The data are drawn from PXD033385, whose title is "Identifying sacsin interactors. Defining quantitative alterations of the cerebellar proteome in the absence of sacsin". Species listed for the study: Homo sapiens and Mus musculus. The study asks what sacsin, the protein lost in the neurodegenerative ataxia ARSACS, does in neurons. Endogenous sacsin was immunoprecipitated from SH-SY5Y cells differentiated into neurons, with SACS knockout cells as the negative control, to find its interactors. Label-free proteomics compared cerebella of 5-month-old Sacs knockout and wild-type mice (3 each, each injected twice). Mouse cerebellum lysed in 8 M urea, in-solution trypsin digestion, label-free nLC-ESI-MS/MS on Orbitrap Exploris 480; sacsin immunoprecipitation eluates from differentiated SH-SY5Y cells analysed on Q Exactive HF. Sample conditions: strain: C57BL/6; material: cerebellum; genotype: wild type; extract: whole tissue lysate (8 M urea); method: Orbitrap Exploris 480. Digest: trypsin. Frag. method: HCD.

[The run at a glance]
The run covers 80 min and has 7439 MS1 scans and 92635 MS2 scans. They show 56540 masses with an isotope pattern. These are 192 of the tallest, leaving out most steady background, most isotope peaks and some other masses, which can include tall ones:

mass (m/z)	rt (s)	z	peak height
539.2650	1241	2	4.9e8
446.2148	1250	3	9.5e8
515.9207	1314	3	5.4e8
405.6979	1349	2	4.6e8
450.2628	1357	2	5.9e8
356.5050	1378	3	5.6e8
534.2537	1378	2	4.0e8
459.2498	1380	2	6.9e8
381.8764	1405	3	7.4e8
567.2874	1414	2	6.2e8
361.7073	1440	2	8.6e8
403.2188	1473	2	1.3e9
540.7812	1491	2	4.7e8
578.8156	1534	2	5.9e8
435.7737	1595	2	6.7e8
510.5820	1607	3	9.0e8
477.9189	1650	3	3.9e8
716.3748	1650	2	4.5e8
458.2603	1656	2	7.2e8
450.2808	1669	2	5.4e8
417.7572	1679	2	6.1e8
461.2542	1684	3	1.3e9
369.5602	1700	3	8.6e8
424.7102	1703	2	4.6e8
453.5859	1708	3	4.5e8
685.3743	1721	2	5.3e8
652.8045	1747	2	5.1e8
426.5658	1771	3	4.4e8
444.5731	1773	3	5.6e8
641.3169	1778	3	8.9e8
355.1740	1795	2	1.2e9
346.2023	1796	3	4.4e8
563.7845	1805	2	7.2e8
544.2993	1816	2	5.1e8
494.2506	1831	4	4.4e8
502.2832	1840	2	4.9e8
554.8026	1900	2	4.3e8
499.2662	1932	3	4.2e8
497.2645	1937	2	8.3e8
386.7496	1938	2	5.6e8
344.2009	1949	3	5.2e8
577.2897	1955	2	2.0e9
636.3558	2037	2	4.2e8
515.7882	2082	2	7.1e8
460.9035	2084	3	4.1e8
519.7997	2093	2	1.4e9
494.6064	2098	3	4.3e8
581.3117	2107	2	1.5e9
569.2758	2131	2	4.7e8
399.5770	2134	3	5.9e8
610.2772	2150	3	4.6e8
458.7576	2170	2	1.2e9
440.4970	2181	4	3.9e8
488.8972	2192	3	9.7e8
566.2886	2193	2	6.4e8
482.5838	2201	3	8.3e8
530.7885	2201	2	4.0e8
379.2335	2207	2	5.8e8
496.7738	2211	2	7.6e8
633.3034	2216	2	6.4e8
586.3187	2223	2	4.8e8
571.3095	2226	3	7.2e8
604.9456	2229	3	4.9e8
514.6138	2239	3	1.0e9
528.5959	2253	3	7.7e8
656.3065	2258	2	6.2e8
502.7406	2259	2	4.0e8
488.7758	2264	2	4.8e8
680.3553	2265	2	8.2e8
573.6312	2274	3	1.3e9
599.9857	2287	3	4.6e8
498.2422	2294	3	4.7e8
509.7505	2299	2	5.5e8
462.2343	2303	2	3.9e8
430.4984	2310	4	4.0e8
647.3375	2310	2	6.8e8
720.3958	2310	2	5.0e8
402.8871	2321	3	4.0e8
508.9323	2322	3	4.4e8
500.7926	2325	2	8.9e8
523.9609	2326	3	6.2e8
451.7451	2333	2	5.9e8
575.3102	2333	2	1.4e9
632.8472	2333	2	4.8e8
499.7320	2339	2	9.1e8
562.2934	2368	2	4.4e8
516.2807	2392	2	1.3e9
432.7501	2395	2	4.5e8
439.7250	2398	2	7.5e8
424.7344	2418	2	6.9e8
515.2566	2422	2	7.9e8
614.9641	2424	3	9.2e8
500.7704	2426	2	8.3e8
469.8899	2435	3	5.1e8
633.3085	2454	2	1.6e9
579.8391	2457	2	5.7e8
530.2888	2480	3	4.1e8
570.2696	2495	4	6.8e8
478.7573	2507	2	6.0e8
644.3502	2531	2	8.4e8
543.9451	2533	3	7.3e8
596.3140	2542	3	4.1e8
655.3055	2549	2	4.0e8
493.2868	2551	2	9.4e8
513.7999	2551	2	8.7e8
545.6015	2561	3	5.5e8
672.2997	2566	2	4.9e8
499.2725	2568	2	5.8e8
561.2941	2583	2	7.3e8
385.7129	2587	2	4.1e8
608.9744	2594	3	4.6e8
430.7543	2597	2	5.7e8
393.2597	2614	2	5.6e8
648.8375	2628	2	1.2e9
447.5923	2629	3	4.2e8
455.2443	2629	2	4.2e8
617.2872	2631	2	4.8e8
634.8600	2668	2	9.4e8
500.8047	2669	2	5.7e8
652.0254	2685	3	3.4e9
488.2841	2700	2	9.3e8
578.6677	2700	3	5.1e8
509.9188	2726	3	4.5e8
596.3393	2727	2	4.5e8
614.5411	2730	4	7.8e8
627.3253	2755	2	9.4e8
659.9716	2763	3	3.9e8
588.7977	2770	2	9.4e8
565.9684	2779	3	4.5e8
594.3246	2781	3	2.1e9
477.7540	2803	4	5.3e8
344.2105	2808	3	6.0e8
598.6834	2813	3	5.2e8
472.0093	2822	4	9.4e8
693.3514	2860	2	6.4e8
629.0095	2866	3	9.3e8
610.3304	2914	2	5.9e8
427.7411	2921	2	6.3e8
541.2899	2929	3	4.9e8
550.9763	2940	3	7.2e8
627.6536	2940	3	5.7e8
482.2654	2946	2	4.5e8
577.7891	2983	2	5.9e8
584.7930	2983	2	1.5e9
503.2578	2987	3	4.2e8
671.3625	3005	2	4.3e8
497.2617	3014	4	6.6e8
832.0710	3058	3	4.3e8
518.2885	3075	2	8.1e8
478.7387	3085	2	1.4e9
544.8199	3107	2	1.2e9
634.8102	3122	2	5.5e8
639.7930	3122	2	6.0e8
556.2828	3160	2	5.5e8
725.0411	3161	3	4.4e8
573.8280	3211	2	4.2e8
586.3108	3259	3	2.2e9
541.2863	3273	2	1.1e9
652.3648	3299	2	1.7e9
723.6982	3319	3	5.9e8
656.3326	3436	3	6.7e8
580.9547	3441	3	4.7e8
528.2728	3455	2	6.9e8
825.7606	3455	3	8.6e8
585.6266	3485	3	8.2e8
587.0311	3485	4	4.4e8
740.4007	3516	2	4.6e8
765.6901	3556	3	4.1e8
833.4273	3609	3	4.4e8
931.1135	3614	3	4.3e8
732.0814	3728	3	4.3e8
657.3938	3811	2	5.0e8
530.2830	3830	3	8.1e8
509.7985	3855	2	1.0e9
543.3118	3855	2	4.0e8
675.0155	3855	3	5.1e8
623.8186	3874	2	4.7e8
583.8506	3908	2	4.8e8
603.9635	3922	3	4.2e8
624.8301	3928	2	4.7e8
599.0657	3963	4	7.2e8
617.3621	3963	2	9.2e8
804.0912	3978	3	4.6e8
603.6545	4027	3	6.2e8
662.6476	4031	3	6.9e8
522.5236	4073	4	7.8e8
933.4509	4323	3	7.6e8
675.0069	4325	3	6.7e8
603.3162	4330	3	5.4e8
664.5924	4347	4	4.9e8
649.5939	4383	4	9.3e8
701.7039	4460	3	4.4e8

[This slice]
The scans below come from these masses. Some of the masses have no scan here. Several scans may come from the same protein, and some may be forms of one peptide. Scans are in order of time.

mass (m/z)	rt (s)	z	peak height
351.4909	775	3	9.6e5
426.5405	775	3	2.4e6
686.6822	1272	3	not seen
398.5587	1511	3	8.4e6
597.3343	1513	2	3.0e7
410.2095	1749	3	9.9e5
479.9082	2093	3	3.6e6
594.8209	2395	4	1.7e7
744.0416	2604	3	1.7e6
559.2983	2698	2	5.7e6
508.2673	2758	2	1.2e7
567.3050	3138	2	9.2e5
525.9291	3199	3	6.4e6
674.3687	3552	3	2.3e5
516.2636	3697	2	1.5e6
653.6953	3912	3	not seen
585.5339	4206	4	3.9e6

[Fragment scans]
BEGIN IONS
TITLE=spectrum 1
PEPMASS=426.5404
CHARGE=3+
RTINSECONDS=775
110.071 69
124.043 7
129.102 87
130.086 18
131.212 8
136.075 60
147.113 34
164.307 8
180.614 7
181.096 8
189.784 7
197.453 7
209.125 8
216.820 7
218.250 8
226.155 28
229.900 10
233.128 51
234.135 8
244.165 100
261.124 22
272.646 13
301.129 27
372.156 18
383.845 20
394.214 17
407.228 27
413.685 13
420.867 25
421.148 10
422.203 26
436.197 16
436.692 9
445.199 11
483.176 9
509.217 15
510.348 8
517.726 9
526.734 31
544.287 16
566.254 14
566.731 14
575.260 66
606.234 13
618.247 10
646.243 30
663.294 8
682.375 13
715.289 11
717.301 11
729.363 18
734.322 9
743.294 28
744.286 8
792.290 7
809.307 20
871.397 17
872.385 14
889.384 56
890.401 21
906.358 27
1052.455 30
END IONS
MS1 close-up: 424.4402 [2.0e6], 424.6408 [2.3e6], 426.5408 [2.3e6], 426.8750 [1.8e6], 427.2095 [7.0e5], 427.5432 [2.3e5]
Explained peaks: 110.07 = imm H | 129.10 = y1-H2O | 130.09 = y1-NH3 | 136.08 = imm Y | 147.11 = y1 | 209.13 = b2-NH3 | 226.16 = b2 | 233.13 = int. PY-CO | 244.17 = y2 | 261.12 = int. PY | 272.65 = y4 2+ | 301.13 = int. HY | 383.85 = y9 3+ | 407.23 = y3 | 420.87 = prec-NH3 3+ | 436.20 = b7 2+ | 436.69 = y7-NH3 2+ | 445.20 = y7 2+ | 483.18 = int. C(cam)NAH | 509.22 = b8-NH3 2+ | 517.73 = b8 2+ | 526.73 = y8 2+ | 544.29 = y4 | 566.25 = b9 2+ | 575.26 = y9 2+ | 606.23 = int. PYC(cam)NA | 663.29 = b5 | 717.30 = b6-NH3 | 729.36 = y6 | 734.32 = b6 | 743.29 = int. PYC(cam)NAH | 871.40 = b7 | 872.39 = y7-NH3 | 889.38 = y7 | 1052.46 = y8
Likeliest peptide: KPYC(cam)NAHYPK (almost certain, 99%)
Protein: LIM and SH3 domain protein 1 (Lasp1, Q61792) (or a close relative)

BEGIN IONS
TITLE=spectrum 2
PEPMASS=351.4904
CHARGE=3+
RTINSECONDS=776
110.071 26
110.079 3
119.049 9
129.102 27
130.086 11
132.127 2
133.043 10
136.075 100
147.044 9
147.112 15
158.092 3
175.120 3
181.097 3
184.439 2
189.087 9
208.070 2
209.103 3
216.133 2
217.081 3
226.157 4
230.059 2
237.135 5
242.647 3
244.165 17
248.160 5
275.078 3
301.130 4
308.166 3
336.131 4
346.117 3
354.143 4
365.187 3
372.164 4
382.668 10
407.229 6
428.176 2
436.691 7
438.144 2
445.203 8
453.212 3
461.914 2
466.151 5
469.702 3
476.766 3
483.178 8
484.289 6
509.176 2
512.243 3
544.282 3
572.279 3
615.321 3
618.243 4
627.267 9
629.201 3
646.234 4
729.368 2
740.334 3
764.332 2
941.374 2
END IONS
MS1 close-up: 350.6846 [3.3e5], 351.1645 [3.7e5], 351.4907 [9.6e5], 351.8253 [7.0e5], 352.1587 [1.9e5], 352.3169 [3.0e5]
Compared with scan 1, the neutral mass is about 225.15 Da lighter. The two peak together, so the shorter may have broken off the longer in the ion source. The peaks in common include scan 1's y1, y2, y3, y4, y6 and y7 2+. Moved by the same mass: that scan's b5 to 438.14 (b3 here), b6 to 509.18 (b4 here), b7 to 646.23 (b5 here).
Explained peaks: 110.07 = imm H | 129.10 = y1-H2O | 130.09 = y1-NH3 | 133.04 = imm C(cam) | 136.08 = imm Y | 147.11 = y1 | 209.10 = int. AH | 226.16 = y2-H2O | 244.17 = y2 | 275.08 = int. C(cam)N | 301.13 = int. HY | 308.17 = y5 2+ | 346.12 = int. C(cam)NA | 365.19 = y6 2+ | 372.16 = int. AHY | 407.23 = y3 | 436.69 = y7-NH3 2+ | 438.14 = b3 | 445.20 = y7 2+ | 483.18 = int. C(cam)NAH | 509.18 = b4 | 544.28 = y4 | 615.32 = y5 | 618.24 = a5 | 646.23 = b5 | 729.37 = y6
Likeliest peptide: YC(cam)NAHYPK (almost certain, 99%)
Protein: LIM and SH3 domain protein 1 (Lasp1, Q61792) (or a close relative)

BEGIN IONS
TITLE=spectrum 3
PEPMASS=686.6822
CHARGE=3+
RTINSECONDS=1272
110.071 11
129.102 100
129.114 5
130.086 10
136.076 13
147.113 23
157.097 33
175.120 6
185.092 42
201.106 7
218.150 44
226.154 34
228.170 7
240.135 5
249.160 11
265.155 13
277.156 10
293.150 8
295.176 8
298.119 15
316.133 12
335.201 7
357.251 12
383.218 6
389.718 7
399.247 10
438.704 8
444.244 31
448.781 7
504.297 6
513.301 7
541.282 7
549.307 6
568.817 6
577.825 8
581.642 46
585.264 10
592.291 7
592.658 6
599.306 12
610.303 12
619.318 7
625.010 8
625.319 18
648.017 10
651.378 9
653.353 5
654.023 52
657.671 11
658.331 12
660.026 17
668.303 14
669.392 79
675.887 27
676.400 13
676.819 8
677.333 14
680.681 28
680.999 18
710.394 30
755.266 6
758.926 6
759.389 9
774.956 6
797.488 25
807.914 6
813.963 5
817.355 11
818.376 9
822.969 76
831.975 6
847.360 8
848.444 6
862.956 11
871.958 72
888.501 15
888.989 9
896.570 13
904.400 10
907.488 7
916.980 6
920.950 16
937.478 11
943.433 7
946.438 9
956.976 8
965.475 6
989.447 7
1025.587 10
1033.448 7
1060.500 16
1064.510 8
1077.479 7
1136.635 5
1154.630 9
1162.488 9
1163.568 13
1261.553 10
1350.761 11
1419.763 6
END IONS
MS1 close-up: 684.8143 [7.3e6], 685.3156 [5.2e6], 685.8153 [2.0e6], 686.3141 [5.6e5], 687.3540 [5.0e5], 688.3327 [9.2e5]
Explained peaks: 129.10 = y1-H2O | 130.09 = y1-NH3 | 136.08 = imm Y | 147.11 = y1 | 399.25 = b7 2+ | 651.38 = b6-H2O | 669.39 = b6 | 680.68 = prec-H2O 3+ | 681.00 = prec-NH3 3+ | 797.49 = b7 | 1261.55 = y10
Likeliest peptide: NTLQVLKNNLYTDSFC(cam)K (about even, 55%); another sequence or form (about even, 45%)
Protein: Chaperonin-containing T-complex member BBS12 (Bbs12, Q5SUD9), if the peptide is right

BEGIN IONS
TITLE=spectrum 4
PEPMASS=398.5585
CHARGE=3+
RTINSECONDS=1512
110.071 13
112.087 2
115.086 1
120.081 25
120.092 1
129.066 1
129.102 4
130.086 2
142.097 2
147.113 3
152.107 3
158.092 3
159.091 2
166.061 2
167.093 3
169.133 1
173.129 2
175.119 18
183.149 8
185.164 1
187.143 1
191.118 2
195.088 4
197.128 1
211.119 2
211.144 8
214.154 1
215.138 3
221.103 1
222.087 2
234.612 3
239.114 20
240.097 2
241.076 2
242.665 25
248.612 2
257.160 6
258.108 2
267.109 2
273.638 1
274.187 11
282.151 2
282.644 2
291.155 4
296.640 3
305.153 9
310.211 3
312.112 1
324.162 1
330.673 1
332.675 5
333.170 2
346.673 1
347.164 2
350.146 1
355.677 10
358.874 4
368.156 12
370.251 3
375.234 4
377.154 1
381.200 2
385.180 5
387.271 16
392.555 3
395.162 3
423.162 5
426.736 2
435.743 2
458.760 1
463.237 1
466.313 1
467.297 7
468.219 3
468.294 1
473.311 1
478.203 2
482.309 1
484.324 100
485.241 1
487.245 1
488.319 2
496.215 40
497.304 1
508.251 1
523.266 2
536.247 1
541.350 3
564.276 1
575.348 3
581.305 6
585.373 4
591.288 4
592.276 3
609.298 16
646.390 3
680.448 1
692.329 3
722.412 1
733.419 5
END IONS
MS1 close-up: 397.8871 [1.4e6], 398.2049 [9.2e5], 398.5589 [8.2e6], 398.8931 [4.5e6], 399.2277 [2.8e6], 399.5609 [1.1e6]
Explained peaks: 110.07 = imm H | 112.09 = imm R-NH3 | 158.09 = y1-NH3 | 175.12 = y1 | 183.15 = int. PL-CO | 187.14 = int. LT-CO | 197.13 = int. LT-H2O | 211.12 = a2 | 211.14 = int. PL | 215.14 = int. LT | 221.10 = b2-H2O | 239.11 = b2 | 240.10 = b4-NH3 2+ | 242.67 = y4 2+ | 248.61 = b4 2+ | 257.16 = y2-NH3 | 258.11 = int. EQ | 267.11 = int. HE | 274.19 = y2 | 296.64 = b5-NH3 2+ | 305.15 = b5 2+ | 310.21 = int. PLV | 346.67 = b6-H2O 2+ | 347.16 = b6-NH3 2+ | 350.15 = b3-H2O | 355.68 = b6 2+ | 368.16 = b3 | 387.27 = y3 | 392.56 = prec-H2O 3+ | 466.31 = y4-H2O | 467.30 = y4-NH3 | 468.22 = a4 | 478.20 = b4-H2O | 484.32 = y4 | 496.22 = b4 | 508.25 = int. HEQL | 581.31 = a5 | 585.37 = y5 | 591.29 = b5-H2O | 592.28 = b5-NH3 | 609.30 = b5 | 680.45 = y6-H2O | 692.33 = b6-H2O
Likeliest peptide: THEQLTPLVR (almost certain, 99%)
Protein: Apolipoprotein A-II (Apoa2, P09813)

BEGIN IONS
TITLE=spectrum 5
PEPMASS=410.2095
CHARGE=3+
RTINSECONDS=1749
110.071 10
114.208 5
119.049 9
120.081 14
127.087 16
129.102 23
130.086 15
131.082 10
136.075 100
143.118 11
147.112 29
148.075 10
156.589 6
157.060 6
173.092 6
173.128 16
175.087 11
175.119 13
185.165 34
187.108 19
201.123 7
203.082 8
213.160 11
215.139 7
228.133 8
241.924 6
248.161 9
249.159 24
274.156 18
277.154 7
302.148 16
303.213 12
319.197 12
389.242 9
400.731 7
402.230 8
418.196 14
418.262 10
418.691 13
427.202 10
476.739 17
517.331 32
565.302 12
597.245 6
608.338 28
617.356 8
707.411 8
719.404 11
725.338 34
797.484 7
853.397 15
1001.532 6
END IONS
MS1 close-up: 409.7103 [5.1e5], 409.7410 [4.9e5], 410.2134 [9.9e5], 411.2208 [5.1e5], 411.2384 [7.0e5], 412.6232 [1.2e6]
Explained peaks: 120.08 = imm F | 129.10 = y1-H2O | 130.09 = y1-NH3 | 136.08 = imm Y | 147.11 = y1 | 185.17 = int. LV-CO | 213.16 = int. LV | 228.13 = int. VQ | 249.16 = a2 | 274.16 = y4-H2O 2+ | 277.15 = b2 | 303.21 = y2 | 418.20 = y6-H2O 2+ | 418.69 = y6-NH3 2+ | 427.20 = y6 2+ | 476.74 = y7 2+ | 565.30 = y4 | 725.34 = y5 | 853.40 = y6
Likeliest peptide: YLVQC(cam)FDRK (almost certain, 99%)
Protein: Guanine nucleotide-binding protein subunit alpha-12 (Gna12, P27600)

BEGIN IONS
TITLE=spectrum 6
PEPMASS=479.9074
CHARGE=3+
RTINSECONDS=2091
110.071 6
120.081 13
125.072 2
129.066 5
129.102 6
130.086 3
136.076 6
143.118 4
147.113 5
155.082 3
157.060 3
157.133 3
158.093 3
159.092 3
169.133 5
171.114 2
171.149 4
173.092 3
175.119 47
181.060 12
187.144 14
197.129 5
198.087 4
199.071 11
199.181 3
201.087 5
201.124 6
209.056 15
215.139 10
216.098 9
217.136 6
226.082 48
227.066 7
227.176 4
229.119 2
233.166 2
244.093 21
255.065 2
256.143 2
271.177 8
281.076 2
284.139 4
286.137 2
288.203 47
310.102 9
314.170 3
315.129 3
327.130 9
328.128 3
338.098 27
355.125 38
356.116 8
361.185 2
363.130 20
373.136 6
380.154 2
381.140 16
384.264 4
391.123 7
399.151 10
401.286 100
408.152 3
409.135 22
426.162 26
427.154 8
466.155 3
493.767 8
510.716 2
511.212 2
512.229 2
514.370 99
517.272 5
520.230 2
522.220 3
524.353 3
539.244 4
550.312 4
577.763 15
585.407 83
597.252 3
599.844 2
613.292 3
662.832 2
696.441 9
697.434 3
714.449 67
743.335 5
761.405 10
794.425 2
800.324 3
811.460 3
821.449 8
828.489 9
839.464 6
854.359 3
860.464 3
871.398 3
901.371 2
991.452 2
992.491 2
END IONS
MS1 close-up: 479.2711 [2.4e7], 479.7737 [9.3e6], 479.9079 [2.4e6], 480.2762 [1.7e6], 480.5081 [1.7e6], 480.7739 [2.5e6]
Explained peaks: 110.07 = imm H | 129.10 = y1-H2O | 130.09 = y1-NH3 | 143.12 = a2 | 147.11 = y1 | 159.09 = imm W | 171.11 = b2 | 520.23 = y8-H2O 2+ | 577.76 = y9 2+ | 743.34 = y6 | 854.36 = y7-NH3 | 871.40 = y7
Likeliest peptide: LGIPWQHSENEK (highly likely, 90%)
Protein: Guanine nucleotide-binding protein subunit alpha-12 (Gna12, P27600)
Apparently also in the isolation window: ENEALLLR, 2+, precursor 479.27. Ions: 175.12 = y1 | 244.09 = b2 | 288.20 = y2 | 373.14 = b3 | 401.29 = y3 | 514.37 = y4 | 585.41 = y5 | 714.45 = y6

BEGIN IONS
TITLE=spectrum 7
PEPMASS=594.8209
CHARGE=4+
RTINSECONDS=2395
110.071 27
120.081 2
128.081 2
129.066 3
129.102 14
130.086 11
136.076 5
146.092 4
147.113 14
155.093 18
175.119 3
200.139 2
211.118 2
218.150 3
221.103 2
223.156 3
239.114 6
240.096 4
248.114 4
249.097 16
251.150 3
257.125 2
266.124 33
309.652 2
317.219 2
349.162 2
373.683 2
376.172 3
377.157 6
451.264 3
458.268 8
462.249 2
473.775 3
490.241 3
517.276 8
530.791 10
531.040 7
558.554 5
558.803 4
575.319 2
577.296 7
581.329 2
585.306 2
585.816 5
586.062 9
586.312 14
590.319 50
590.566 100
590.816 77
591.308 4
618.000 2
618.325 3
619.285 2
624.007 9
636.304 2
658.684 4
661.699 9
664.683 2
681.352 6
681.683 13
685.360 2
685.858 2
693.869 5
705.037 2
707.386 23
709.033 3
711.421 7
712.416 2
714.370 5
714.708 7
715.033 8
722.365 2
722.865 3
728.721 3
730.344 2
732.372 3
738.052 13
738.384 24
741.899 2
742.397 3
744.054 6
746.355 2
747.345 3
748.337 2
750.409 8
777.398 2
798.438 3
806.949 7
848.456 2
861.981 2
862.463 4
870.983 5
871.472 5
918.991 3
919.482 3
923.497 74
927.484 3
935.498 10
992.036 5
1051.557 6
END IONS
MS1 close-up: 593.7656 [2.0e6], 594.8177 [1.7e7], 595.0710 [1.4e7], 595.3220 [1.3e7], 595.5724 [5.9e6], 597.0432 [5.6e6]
Explained peaks: 110.07 = imm H | 129.10 = y1-H2O | 130.09 = y1-NH3 | 147.11 = y1 | 200.14 = y2-H2O | 218.15 = y2 | 223.16 = int. HI-CO | 239.11 = b2-H2O | 240.10 = b2-NH3 | 251.15 = int. HI | 257.13 = b2 | 266.12 = int. QH | 309.65 = b5-H2O 2+ | 317.22 = y3 | 373.68 = b6-H2O 2+ | 376.17 = b3-H2O | 377.16 = b3-NH3 | 458.27 = y8 2+ | 490.24 = b4-NH3 | 530.79 = y18 4+ | 531.04 = y18 4+ iso1 | 585.31 = y10-NH3 2+ | 590.32 = prec-H2O 4+ | 590.57 = prec-NH3 4+ | 590.82 = prec-NH3 4+ iso1 | 619.29 = b5-NH3 | 624.01 = y16 3+ | 636.30 = b5 | 661.70 = y17 3+ | 685.36 = y12-NH3 2+ | 685.86 = y12-NH3 2+ iso1 | 693.87 = y12 2+ | 707.39 = y18 3+ | 722.37 = b12-H2O 2+ | 722.87 = b12-NH3 2+ | 741.90 = y13-NH3 2+ | 742.40 = y13-NH3 2+ iso1 | 744.05 = b19 3+ | 746.36 = b6-H2O | 747.35 = b6-NH3 | 750.41 = y13 2+ | 798.44 = y14-NH3 2+ | 806.95 = y14 2+ | 861.98 = y15-H2O 2+ | 862.46 = y15-NH3 2+ | 870.98 = y15 2+ | 935.50 = y16 2+ | 992.04 = y17 2+ | 1051.56 = y18-H2O 2+
Likeliest peptide: QQHIEQLLAERDLERAEVAK (almost certain, 99%)
Protein: CAP-Gly domain-containing linker protein 1 (Clip1, Q922J3) (or a close relative)

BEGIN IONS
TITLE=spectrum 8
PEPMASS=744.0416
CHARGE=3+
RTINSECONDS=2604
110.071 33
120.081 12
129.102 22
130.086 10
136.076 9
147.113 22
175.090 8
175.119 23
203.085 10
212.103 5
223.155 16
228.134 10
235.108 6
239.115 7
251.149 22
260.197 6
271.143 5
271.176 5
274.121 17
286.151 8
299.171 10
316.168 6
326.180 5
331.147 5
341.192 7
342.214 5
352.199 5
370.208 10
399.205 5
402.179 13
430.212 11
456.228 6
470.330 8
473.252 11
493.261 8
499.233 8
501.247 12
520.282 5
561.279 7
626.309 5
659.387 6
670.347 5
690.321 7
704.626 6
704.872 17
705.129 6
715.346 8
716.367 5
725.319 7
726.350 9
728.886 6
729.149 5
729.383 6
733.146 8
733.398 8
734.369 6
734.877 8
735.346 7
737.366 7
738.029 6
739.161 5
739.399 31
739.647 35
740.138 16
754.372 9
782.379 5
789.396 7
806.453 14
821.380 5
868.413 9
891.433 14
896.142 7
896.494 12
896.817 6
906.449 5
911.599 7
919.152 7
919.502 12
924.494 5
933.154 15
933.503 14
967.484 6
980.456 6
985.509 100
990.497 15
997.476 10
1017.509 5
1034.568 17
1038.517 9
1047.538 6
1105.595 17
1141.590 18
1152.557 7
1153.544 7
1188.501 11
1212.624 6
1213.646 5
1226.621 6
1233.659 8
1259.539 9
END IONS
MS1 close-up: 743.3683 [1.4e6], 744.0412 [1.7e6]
Explained peaks: 110.07 = imm H | 120.08 = imm F | 129.10 = y1-H2O | 130.09 = y1-NH3 | 147.11 = y1 | 223.16 = a2 | 251.15 = b2 | 499.23 = b9 2+ | 520.28 = b5-H2O | 659.39 = y5 | 738.03 = prec-H2O 3+ | 754.37 = b7 | 806.45 = y6 | 868.41 = b8 | 990.50 = y17 2+ | 997.48 = b9 | 1034.57 = y8 | 1038.52 = y18-NH3 2+ | 1105.60 = y9 | 1233.66 = y10
Likeliest peptide: HLSSLTDNEQADIFERVQK (almost certain, 99%)
Protein: TBC1 domain family member 4 (Tbc1d4, Q8BYJ6)

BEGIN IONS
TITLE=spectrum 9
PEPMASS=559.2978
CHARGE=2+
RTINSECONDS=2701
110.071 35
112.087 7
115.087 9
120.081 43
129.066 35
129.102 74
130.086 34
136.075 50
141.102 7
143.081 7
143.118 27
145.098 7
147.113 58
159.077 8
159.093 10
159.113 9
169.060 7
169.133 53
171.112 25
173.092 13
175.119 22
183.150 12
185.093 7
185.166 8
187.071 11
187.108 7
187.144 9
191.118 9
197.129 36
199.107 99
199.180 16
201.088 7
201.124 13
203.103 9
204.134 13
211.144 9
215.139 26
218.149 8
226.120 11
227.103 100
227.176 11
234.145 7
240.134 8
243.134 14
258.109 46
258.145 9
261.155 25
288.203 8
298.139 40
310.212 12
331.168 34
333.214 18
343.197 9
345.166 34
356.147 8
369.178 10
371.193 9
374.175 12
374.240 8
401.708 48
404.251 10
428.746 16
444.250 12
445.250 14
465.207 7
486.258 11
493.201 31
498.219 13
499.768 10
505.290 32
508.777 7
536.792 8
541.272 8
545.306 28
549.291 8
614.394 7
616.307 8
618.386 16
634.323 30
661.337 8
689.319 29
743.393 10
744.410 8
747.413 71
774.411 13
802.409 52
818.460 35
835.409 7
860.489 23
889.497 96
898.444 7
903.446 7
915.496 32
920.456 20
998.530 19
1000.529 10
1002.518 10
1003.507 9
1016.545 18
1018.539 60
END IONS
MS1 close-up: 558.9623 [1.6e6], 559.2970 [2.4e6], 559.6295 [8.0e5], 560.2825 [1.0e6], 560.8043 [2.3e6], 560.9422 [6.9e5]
Explained peaks: 129.07 = b2 | 129.10 = y1-H2O | 130.09 = y1-NH3 | 147.11 = y1 | 258.11 = b3 | 261.16 = y2 | 343.20 = a4 | 371.19 = b4 | 374.24 = y3 | 616.31 = y5-H2O | 634.32 = y5 | 747.41 = y6 | 860.49 = y7
Likeliest peptide: AGEIIEMINK (almost certain, 99%)
Protein: Nucleoside diphosphate kinase homolog 7 (Nme7, Q9QXL8)

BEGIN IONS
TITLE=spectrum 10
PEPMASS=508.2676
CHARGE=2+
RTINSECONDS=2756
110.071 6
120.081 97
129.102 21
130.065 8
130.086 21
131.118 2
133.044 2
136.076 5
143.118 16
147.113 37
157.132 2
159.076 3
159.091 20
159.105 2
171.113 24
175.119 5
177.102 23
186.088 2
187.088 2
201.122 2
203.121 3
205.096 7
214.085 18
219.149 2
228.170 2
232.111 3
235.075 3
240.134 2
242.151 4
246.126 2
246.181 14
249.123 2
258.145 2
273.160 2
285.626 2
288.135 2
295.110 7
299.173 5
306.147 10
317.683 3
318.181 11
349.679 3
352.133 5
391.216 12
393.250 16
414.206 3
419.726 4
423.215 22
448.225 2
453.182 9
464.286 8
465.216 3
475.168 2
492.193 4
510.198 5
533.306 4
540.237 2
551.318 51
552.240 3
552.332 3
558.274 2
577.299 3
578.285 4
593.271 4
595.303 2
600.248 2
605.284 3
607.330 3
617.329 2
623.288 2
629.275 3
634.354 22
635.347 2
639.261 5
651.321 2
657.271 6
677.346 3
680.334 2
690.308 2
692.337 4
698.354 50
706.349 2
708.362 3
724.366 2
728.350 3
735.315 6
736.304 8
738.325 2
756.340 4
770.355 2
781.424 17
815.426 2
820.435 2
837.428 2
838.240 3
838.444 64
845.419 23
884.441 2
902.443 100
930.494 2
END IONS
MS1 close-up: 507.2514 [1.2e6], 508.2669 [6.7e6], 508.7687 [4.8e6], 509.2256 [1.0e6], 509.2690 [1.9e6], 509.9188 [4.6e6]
Explained peaks: 120.08 = imm F | 129.10 = y1-H2O | 130.09 = y1-NH3 | 143.12 = a2 | 147.11 = y1 | 159.08 = int. SA | 171.11 = b2 | 177.10 = int. GF-CO | 205.10 = int. GF | 228.17 = y2-H2O | 235.08 = int. M(ox)S | 246.18 = y2 | 288.14 = int. SAF-H2O | 295.11 = int. FM(ox) | 306.15 = int. SAF | 317.68 = y6-CH4SO 2+ | 318.18 = b3 | 349.68 = y6 2+ | 352.13 = int. GFM(ox) | 391.22 = y7-CH4SO 2+ | 393.25 = y3 | 414.21 = y7-H2O 2+ | 423.22 = y7 2+ | 453.18 = int. FM(ox)SA | 464.29 = y4 | 465.22 = b4 | 533.31 = y5-H2O | 551.32 = y5 | 623.29 = b6 | 634.35 = y6-CH4SO | 698.35 = y6 | 770.36 = b7 | 781.42 = y7-CH4SO | 838.44 = y8-CH4SO | 845.42 = y7 | 902.44 = y8
Likeliest peptide: LGFM(ox)SAFVK (almost certain, 99%)
Protein: Dihydrolipoyllysine-residue succinyltransferase component of 2-oxoglutarate dehydrogenase complex, mitochondrial (Dlst, Q9D2G2)

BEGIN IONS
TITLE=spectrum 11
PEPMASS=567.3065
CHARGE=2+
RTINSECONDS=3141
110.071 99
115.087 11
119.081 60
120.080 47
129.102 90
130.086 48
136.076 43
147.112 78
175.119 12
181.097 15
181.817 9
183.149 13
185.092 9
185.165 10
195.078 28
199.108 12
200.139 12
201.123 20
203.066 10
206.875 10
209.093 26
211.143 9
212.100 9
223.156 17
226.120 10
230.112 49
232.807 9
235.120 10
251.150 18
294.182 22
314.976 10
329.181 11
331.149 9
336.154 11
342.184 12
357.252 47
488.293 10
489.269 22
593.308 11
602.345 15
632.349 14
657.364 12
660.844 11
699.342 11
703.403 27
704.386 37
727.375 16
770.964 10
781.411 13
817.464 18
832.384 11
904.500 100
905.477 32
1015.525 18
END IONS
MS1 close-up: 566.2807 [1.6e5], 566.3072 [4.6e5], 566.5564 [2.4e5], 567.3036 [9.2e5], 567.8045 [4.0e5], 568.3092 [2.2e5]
Explained peaks: 129.10 = y1-H2O | 130.09 = y1-NH3 | 147.11 = y1 | 212.10 = b2-H2O | 230.11 = b2 | 329.18 = int. QSI | 342.18 = int. MPI | 357.25 = y3 | 488.29 = y4 | 704.39 = y6 | 817.46 = y7 | 904.50 = y8 | 1015.53 = y9-NH3
Likeliest peptide: TQSILCMPIK (almost certain, 99%)
Protein: cGMP-specific 3',5'-cyclic phosphodiesterase (Pde5a, Q8CG03)

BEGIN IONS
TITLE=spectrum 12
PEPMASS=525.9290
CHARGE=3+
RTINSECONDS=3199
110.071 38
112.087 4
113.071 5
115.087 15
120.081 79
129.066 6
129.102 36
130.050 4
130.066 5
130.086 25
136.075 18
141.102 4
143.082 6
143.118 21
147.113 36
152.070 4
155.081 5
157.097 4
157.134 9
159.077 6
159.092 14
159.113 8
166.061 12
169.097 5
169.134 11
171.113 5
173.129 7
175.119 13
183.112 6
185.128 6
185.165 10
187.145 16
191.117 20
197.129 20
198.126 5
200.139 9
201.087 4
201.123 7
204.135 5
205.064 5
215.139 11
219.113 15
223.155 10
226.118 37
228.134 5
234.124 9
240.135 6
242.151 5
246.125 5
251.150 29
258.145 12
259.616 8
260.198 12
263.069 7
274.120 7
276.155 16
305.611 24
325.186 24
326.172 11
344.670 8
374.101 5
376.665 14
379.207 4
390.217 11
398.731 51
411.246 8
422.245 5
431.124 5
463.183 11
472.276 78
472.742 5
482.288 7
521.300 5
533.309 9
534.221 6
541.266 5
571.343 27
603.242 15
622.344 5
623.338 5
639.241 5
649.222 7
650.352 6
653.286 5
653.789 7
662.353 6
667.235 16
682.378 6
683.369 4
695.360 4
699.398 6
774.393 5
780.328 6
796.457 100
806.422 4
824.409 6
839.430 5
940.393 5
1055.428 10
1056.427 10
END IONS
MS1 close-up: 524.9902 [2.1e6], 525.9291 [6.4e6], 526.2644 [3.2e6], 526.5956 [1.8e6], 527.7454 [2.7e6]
Explained peaks: 120.08 = imm F | 129.10 = y1-H2O | 130.07 = y2-NH3 2+ | 130.09 = y1-NH3 | 143.12 = int. GI-CO | 147.11 = y1 | 169.13 = int. VP-CO | 171.11 = int. GI | 191.12 = a2 | 197.13 = int. VP | 200.14 = int. QV-CO | 201.09 = int. AE | 205.06 = int. M(ox)G | 219.11 = b2 | 226.12 = int. PQ | 228.13 = int. QV | 258.15 = y2-H2O | 263.07 = int. DM(ox) | 276.16 = y2 | 325.19 = int. PQV | 326.17 = int. PVE | 390.22 = y7-NH3 2+ | 398.73 = y7 2+ | 463.18 = b4 | 472.28 = y4 | 571.34 = y5 | 603.24 = b6-CH4SO | 639.24 = a6 | 649.22 = b6-H2O | 650.35 = int. PQVPVE | 667.24 = b6 | 682.38 = y6-NH3 | 699.40 = y6 | 780.33 = b7 | 796.46 = y7
Likeliest peptide: FAEDM(ox)GIPQVPVEK (almost certain, 99%)
Protein: Isoaspartyl peptidase/L-asparaginase (Asrgl1, Q8C0M9)

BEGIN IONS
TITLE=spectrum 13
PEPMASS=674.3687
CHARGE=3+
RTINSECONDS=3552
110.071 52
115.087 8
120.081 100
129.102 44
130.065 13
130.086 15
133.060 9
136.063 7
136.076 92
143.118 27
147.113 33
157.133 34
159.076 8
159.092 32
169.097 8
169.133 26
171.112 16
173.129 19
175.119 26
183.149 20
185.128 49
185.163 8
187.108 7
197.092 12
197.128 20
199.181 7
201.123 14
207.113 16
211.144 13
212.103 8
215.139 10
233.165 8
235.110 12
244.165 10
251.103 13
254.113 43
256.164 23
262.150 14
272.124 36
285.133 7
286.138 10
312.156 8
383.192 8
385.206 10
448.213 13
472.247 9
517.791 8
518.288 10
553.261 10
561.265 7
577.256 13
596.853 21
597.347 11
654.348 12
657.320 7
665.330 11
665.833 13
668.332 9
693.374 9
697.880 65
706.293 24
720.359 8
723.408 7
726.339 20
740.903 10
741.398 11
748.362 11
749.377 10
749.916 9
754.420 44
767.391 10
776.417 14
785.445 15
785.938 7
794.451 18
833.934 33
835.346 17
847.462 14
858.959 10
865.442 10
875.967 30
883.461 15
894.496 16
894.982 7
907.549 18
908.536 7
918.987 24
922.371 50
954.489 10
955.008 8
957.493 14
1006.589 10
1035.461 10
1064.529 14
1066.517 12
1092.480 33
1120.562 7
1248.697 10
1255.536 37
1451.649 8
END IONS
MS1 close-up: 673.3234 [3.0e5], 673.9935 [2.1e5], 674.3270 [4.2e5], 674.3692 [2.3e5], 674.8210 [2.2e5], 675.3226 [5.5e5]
Explained peaks: 129.10 = y1-H2O | 130.09 = y1-NH3 | 136.08 = imm Y | 147.11 = y1 | 157.13 = a2 | 185.13 = b2 | 256.16 = b3 | 286.14 = int. AVD | 723.41 = y6 | 740.90 = y13 2+ | 741.40 = y13 2+ iso1 | 776.42 = y14 2+ | 794.45 = y7 | 833.93 = y15 2+ | 883.46 = y16 2+ | 907.55 = y8 | 918.99 = y17 2+ | 954.49 = y18 2+ | 1006.59 = y9 | 1248.70 = y11
Likeliest peptide: LAAVDATMNQVLASRYGIK (almost certain, 99%)
Protein: a variant or close relative of Protein disulfide-isomerase A6 (Pdia6, Q922R8)

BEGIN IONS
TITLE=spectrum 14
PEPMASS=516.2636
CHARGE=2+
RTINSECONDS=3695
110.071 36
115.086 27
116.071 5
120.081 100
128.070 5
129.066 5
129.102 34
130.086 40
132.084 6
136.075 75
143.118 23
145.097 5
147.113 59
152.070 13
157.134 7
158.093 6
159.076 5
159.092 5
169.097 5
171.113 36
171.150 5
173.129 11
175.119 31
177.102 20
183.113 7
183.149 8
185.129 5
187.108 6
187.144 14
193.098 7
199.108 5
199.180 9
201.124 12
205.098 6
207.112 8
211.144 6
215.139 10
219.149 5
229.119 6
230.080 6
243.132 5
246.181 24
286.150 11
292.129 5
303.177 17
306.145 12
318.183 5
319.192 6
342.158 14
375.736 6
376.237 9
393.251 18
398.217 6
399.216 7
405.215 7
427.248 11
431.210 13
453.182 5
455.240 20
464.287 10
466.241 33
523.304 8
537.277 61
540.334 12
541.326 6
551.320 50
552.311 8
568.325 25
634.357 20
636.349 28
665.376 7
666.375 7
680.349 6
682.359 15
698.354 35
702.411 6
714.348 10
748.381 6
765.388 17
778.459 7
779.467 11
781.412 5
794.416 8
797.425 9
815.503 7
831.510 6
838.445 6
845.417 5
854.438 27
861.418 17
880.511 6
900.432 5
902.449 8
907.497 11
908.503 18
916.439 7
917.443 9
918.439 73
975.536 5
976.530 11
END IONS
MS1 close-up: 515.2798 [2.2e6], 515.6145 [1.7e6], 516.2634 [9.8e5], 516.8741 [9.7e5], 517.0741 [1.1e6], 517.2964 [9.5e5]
Compared with scan 10, the neutral mass is about 15.99 Da heavier. Shared peaks include scan 10's b2, b3, y1, y2, y3, y4 and y5. Shifted by that mass, divided by the ion's charge: that scan's y6 to 714.35, y7 to 861.42, y7 2+ to 431.21, y8 to 918.44.
Explained peaks: 120.08 = imm F | 129.10 = y1-H2O | 130.09 = y1-NH3 | 143.12 = a2 | 147.11 = y1 | 171.11 = b2 | 246.18 = y2 | 306.15 = int. SAF | 318.18 = b3 | 393.25 = y3 | 405.22 = int. SAFV | 431.21 = y7 2+ | 464.29 = y4 | 551.32 = y5 | 714.35 = y6 | 861.42 = y7 | 900.43 = y8-H2O | 918.44 = y8
Likeliest peptide: LGFM(diox)SAFVK (highly likely, 90%)
Protein: Dihydrolipoyllysine-residue succinyltransferase component of 2-oxoglutarate dehydrogenase complex, mitochondrial (Dlst, Q9D2G2)

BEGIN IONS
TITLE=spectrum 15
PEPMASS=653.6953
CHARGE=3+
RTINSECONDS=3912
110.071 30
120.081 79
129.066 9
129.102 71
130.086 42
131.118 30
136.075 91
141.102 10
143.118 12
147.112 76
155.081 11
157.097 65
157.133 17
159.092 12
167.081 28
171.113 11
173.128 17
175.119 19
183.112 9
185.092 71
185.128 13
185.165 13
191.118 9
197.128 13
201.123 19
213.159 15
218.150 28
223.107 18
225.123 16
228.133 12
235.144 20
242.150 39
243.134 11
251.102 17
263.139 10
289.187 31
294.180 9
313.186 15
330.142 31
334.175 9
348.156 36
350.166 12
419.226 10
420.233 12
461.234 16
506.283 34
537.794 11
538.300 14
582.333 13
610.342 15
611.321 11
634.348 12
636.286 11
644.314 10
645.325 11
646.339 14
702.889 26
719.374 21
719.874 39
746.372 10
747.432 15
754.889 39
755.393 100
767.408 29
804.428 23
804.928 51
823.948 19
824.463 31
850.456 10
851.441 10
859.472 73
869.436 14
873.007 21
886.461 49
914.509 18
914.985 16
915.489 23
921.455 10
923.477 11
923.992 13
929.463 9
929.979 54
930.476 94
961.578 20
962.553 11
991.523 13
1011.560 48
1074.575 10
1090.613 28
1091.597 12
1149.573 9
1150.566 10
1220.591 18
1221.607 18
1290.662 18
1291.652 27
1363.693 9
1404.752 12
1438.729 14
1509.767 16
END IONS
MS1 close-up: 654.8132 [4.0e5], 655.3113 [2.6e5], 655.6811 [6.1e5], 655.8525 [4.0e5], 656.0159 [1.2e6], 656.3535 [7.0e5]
Explained peaks: 129.10 = y1-H2O | 130.09 = y1-NH3 | 147.11 = y1 | 225.12 = b2-NH3 | 242.15 = b2 | 313.19 = b3 | 634.35 = y5 | 702.89 = y12 2+ | 747.43 = y6 | 767.41 = y13 2+ | 823.95 = y14 2+ | 850.46 = y15-H2O 2+ | 859.47 = y15 2+ | 914.51 = y16-H2O 2+ | 914.99 = y16-NH3 2+ | 915.49 = y16-NH3 2+ iso1 | 961.58 = y8 | 1090.61 = y9 | 1404.75 = y12
Likeliest peptide: IQALESNLETLLTRETK (almost certain, 99%)
Protein: TBC1 domain family member 4 (Tbc1d4, Q8BYJ6)

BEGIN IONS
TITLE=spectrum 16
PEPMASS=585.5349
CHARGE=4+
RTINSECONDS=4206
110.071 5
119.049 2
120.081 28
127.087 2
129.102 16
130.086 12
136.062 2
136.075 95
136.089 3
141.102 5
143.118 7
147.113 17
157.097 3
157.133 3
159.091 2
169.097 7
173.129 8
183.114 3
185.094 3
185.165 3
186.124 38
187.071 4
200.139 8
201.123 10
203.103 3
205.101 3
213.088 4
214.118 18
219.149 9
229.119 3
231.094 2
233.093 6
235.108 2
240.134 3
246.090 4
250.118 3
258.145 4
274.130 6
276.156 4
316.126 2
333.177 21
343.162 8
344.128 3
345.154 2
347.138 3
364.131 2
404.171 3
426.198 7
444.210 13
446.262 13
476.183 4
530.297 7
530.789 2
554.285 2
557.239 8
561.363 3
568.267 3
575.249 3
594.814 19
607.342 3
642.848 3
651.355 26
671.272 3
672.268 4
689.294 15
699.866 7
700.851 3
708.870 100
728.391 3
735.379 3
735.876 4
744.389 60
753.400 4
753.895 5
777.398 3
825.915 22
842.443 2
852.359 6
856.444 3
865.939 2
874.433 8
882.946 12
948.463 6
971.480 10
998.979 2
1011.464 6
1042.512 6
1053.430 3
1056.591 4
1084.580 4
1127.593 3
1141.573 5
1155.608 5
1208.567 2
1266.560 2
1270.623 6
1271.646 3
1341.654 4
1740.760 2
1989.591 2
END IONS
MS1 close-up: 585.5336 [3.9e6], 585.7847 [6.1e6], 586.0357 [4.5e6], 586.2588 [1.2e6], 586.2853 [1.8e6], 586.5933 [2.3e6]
Explained peaks: 129.10 = y1-H2O | 130.09 = y1-NH3 | 136.08 = imm Y | 147.11 = y1 | 186.12 = a2 | 187.07 = int. AD | 201.12 = int. VE-CO | 214.12 = b2 | 229.12 = int. VE | 235.11 = int. YA | 246.09 = int. MN | 258.15 = y2-H2O | 276.16 = y2 | 333.18 = y3 | 343.16 = b3 | 347.14 = int. TMN | 426.20 = b4-H2O | 444.21 = b4 | 446.26 = y4 | 476.18 = int. ETMN | 530.30 = y9 2+ | 557.24 = b5-H2O | 575.25 = b5 | 594.81 = y10 2+ | 642.85 = y11-NH3 2+ | 651.36 = y11 2+ | 672.27 = b6-NH3 | 689.29 = b6 | 699.87 = y12-H2O 2+ | 708.87 = y12 2+ | 735.38 = y13-H2O 2+ | 735.88 = y13-NH3 2+ | 744.39 = y13 2+ | 825.92 = y14 2+ | 852.36 = b7 | 874.43 = y15-NH3 2+ | 882.95 = y15 2+ | 948.46 = y16 2+ | 998.98 = y17 2+
Likeliest peptide: NVETMNYADIERTINELGEK (almost certain, 99%)
Protein: Dihydrolipoyllysine-residue succinyltransferase component of 2-oxoglutarate dehydrogenase complex, mitochondrial (Dlst, Q9D2G2)

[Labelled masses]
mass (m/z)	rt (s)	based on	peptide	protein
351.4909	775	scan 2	YC(cam)NAHYPK	Lasp1 (or a close relative)
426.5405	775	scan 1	KPYC(cam)NAHYPK	Lasp1 (or a close relative)
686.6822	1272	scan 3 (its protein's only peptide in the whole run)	NTLQVLKNNLYTDSFC(cam)K (uncertain)	Bbs12, if the peptide is right (rests on one peptide)
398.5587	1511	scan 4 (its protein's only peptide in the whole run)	THEQLTPLVR	Apoa2 (rests on one peptide)
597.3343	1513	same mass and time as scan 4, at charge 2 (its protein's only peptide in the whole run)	THEQLTPLVR	Apoa2 (rests on one peptide)
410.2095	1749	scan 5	YLVQC(cam)FDRK	Gna12
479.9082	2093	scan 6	LGIPWQHSENEK	Gna12
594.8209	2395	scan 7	QQHIEQLLAERDLERAEVAK	Clip1 (or a close relative)
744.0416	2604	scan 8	HLSSLTDNEQADIFERVQK	Tbc1d4
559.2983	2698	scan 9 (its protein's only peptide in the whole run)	AGEIIEMINK	Nme7 (rests on one peptide)
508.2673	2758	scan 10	LGFM(ox)SAFVK	Dlst
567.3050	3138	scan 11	TQSILCMPIK	Pde5a
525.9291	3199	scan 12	FAEDM(ox)GIPQVPVEK	Asrgl1
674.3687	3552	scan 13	LAAVDATMNQVLASRYGIK	a variant or close relative of Pdia6
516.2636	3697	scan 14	LGFM(diox)SAFVK	Dlst
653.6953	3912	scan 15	IQALESNLETLLTRETK	Tbc1d4
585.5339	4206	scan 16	NVETMNYADIERTINELGEK	Dlst

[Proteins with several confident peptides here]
- Scans 1 and 2: 2 peptides of LIM and SH3 domain protein 1 (Lasp1, Q61792). These scans cover residues 50-59 of its 263 residues. Each could also come from a close relative.
- Scans 5 and 6: 2 peptides of Guanine nucleotide-binding protein subunit alpha-12 (Gna12, P27600). These scans cover residues 113-124 and 328-336 of its 379 residues.
- Scans 8 and 15: 2 peptides of TBC1 domain family member 4 (Tbc1d4, Q8BYJ6). These scans cover residues 490-508 and 1236-1252 of its 1307 residues.
- Scans 10, 14 and 16: 2 peptides of Dihydrolipoyllysine-residue succinyltransferase component of 2-oxoglutarate dehydrogenase complex, mitochondrial (Dlst, Q9D2G2). These scans cover residues 279-287 and 335-354 of its 454 residues.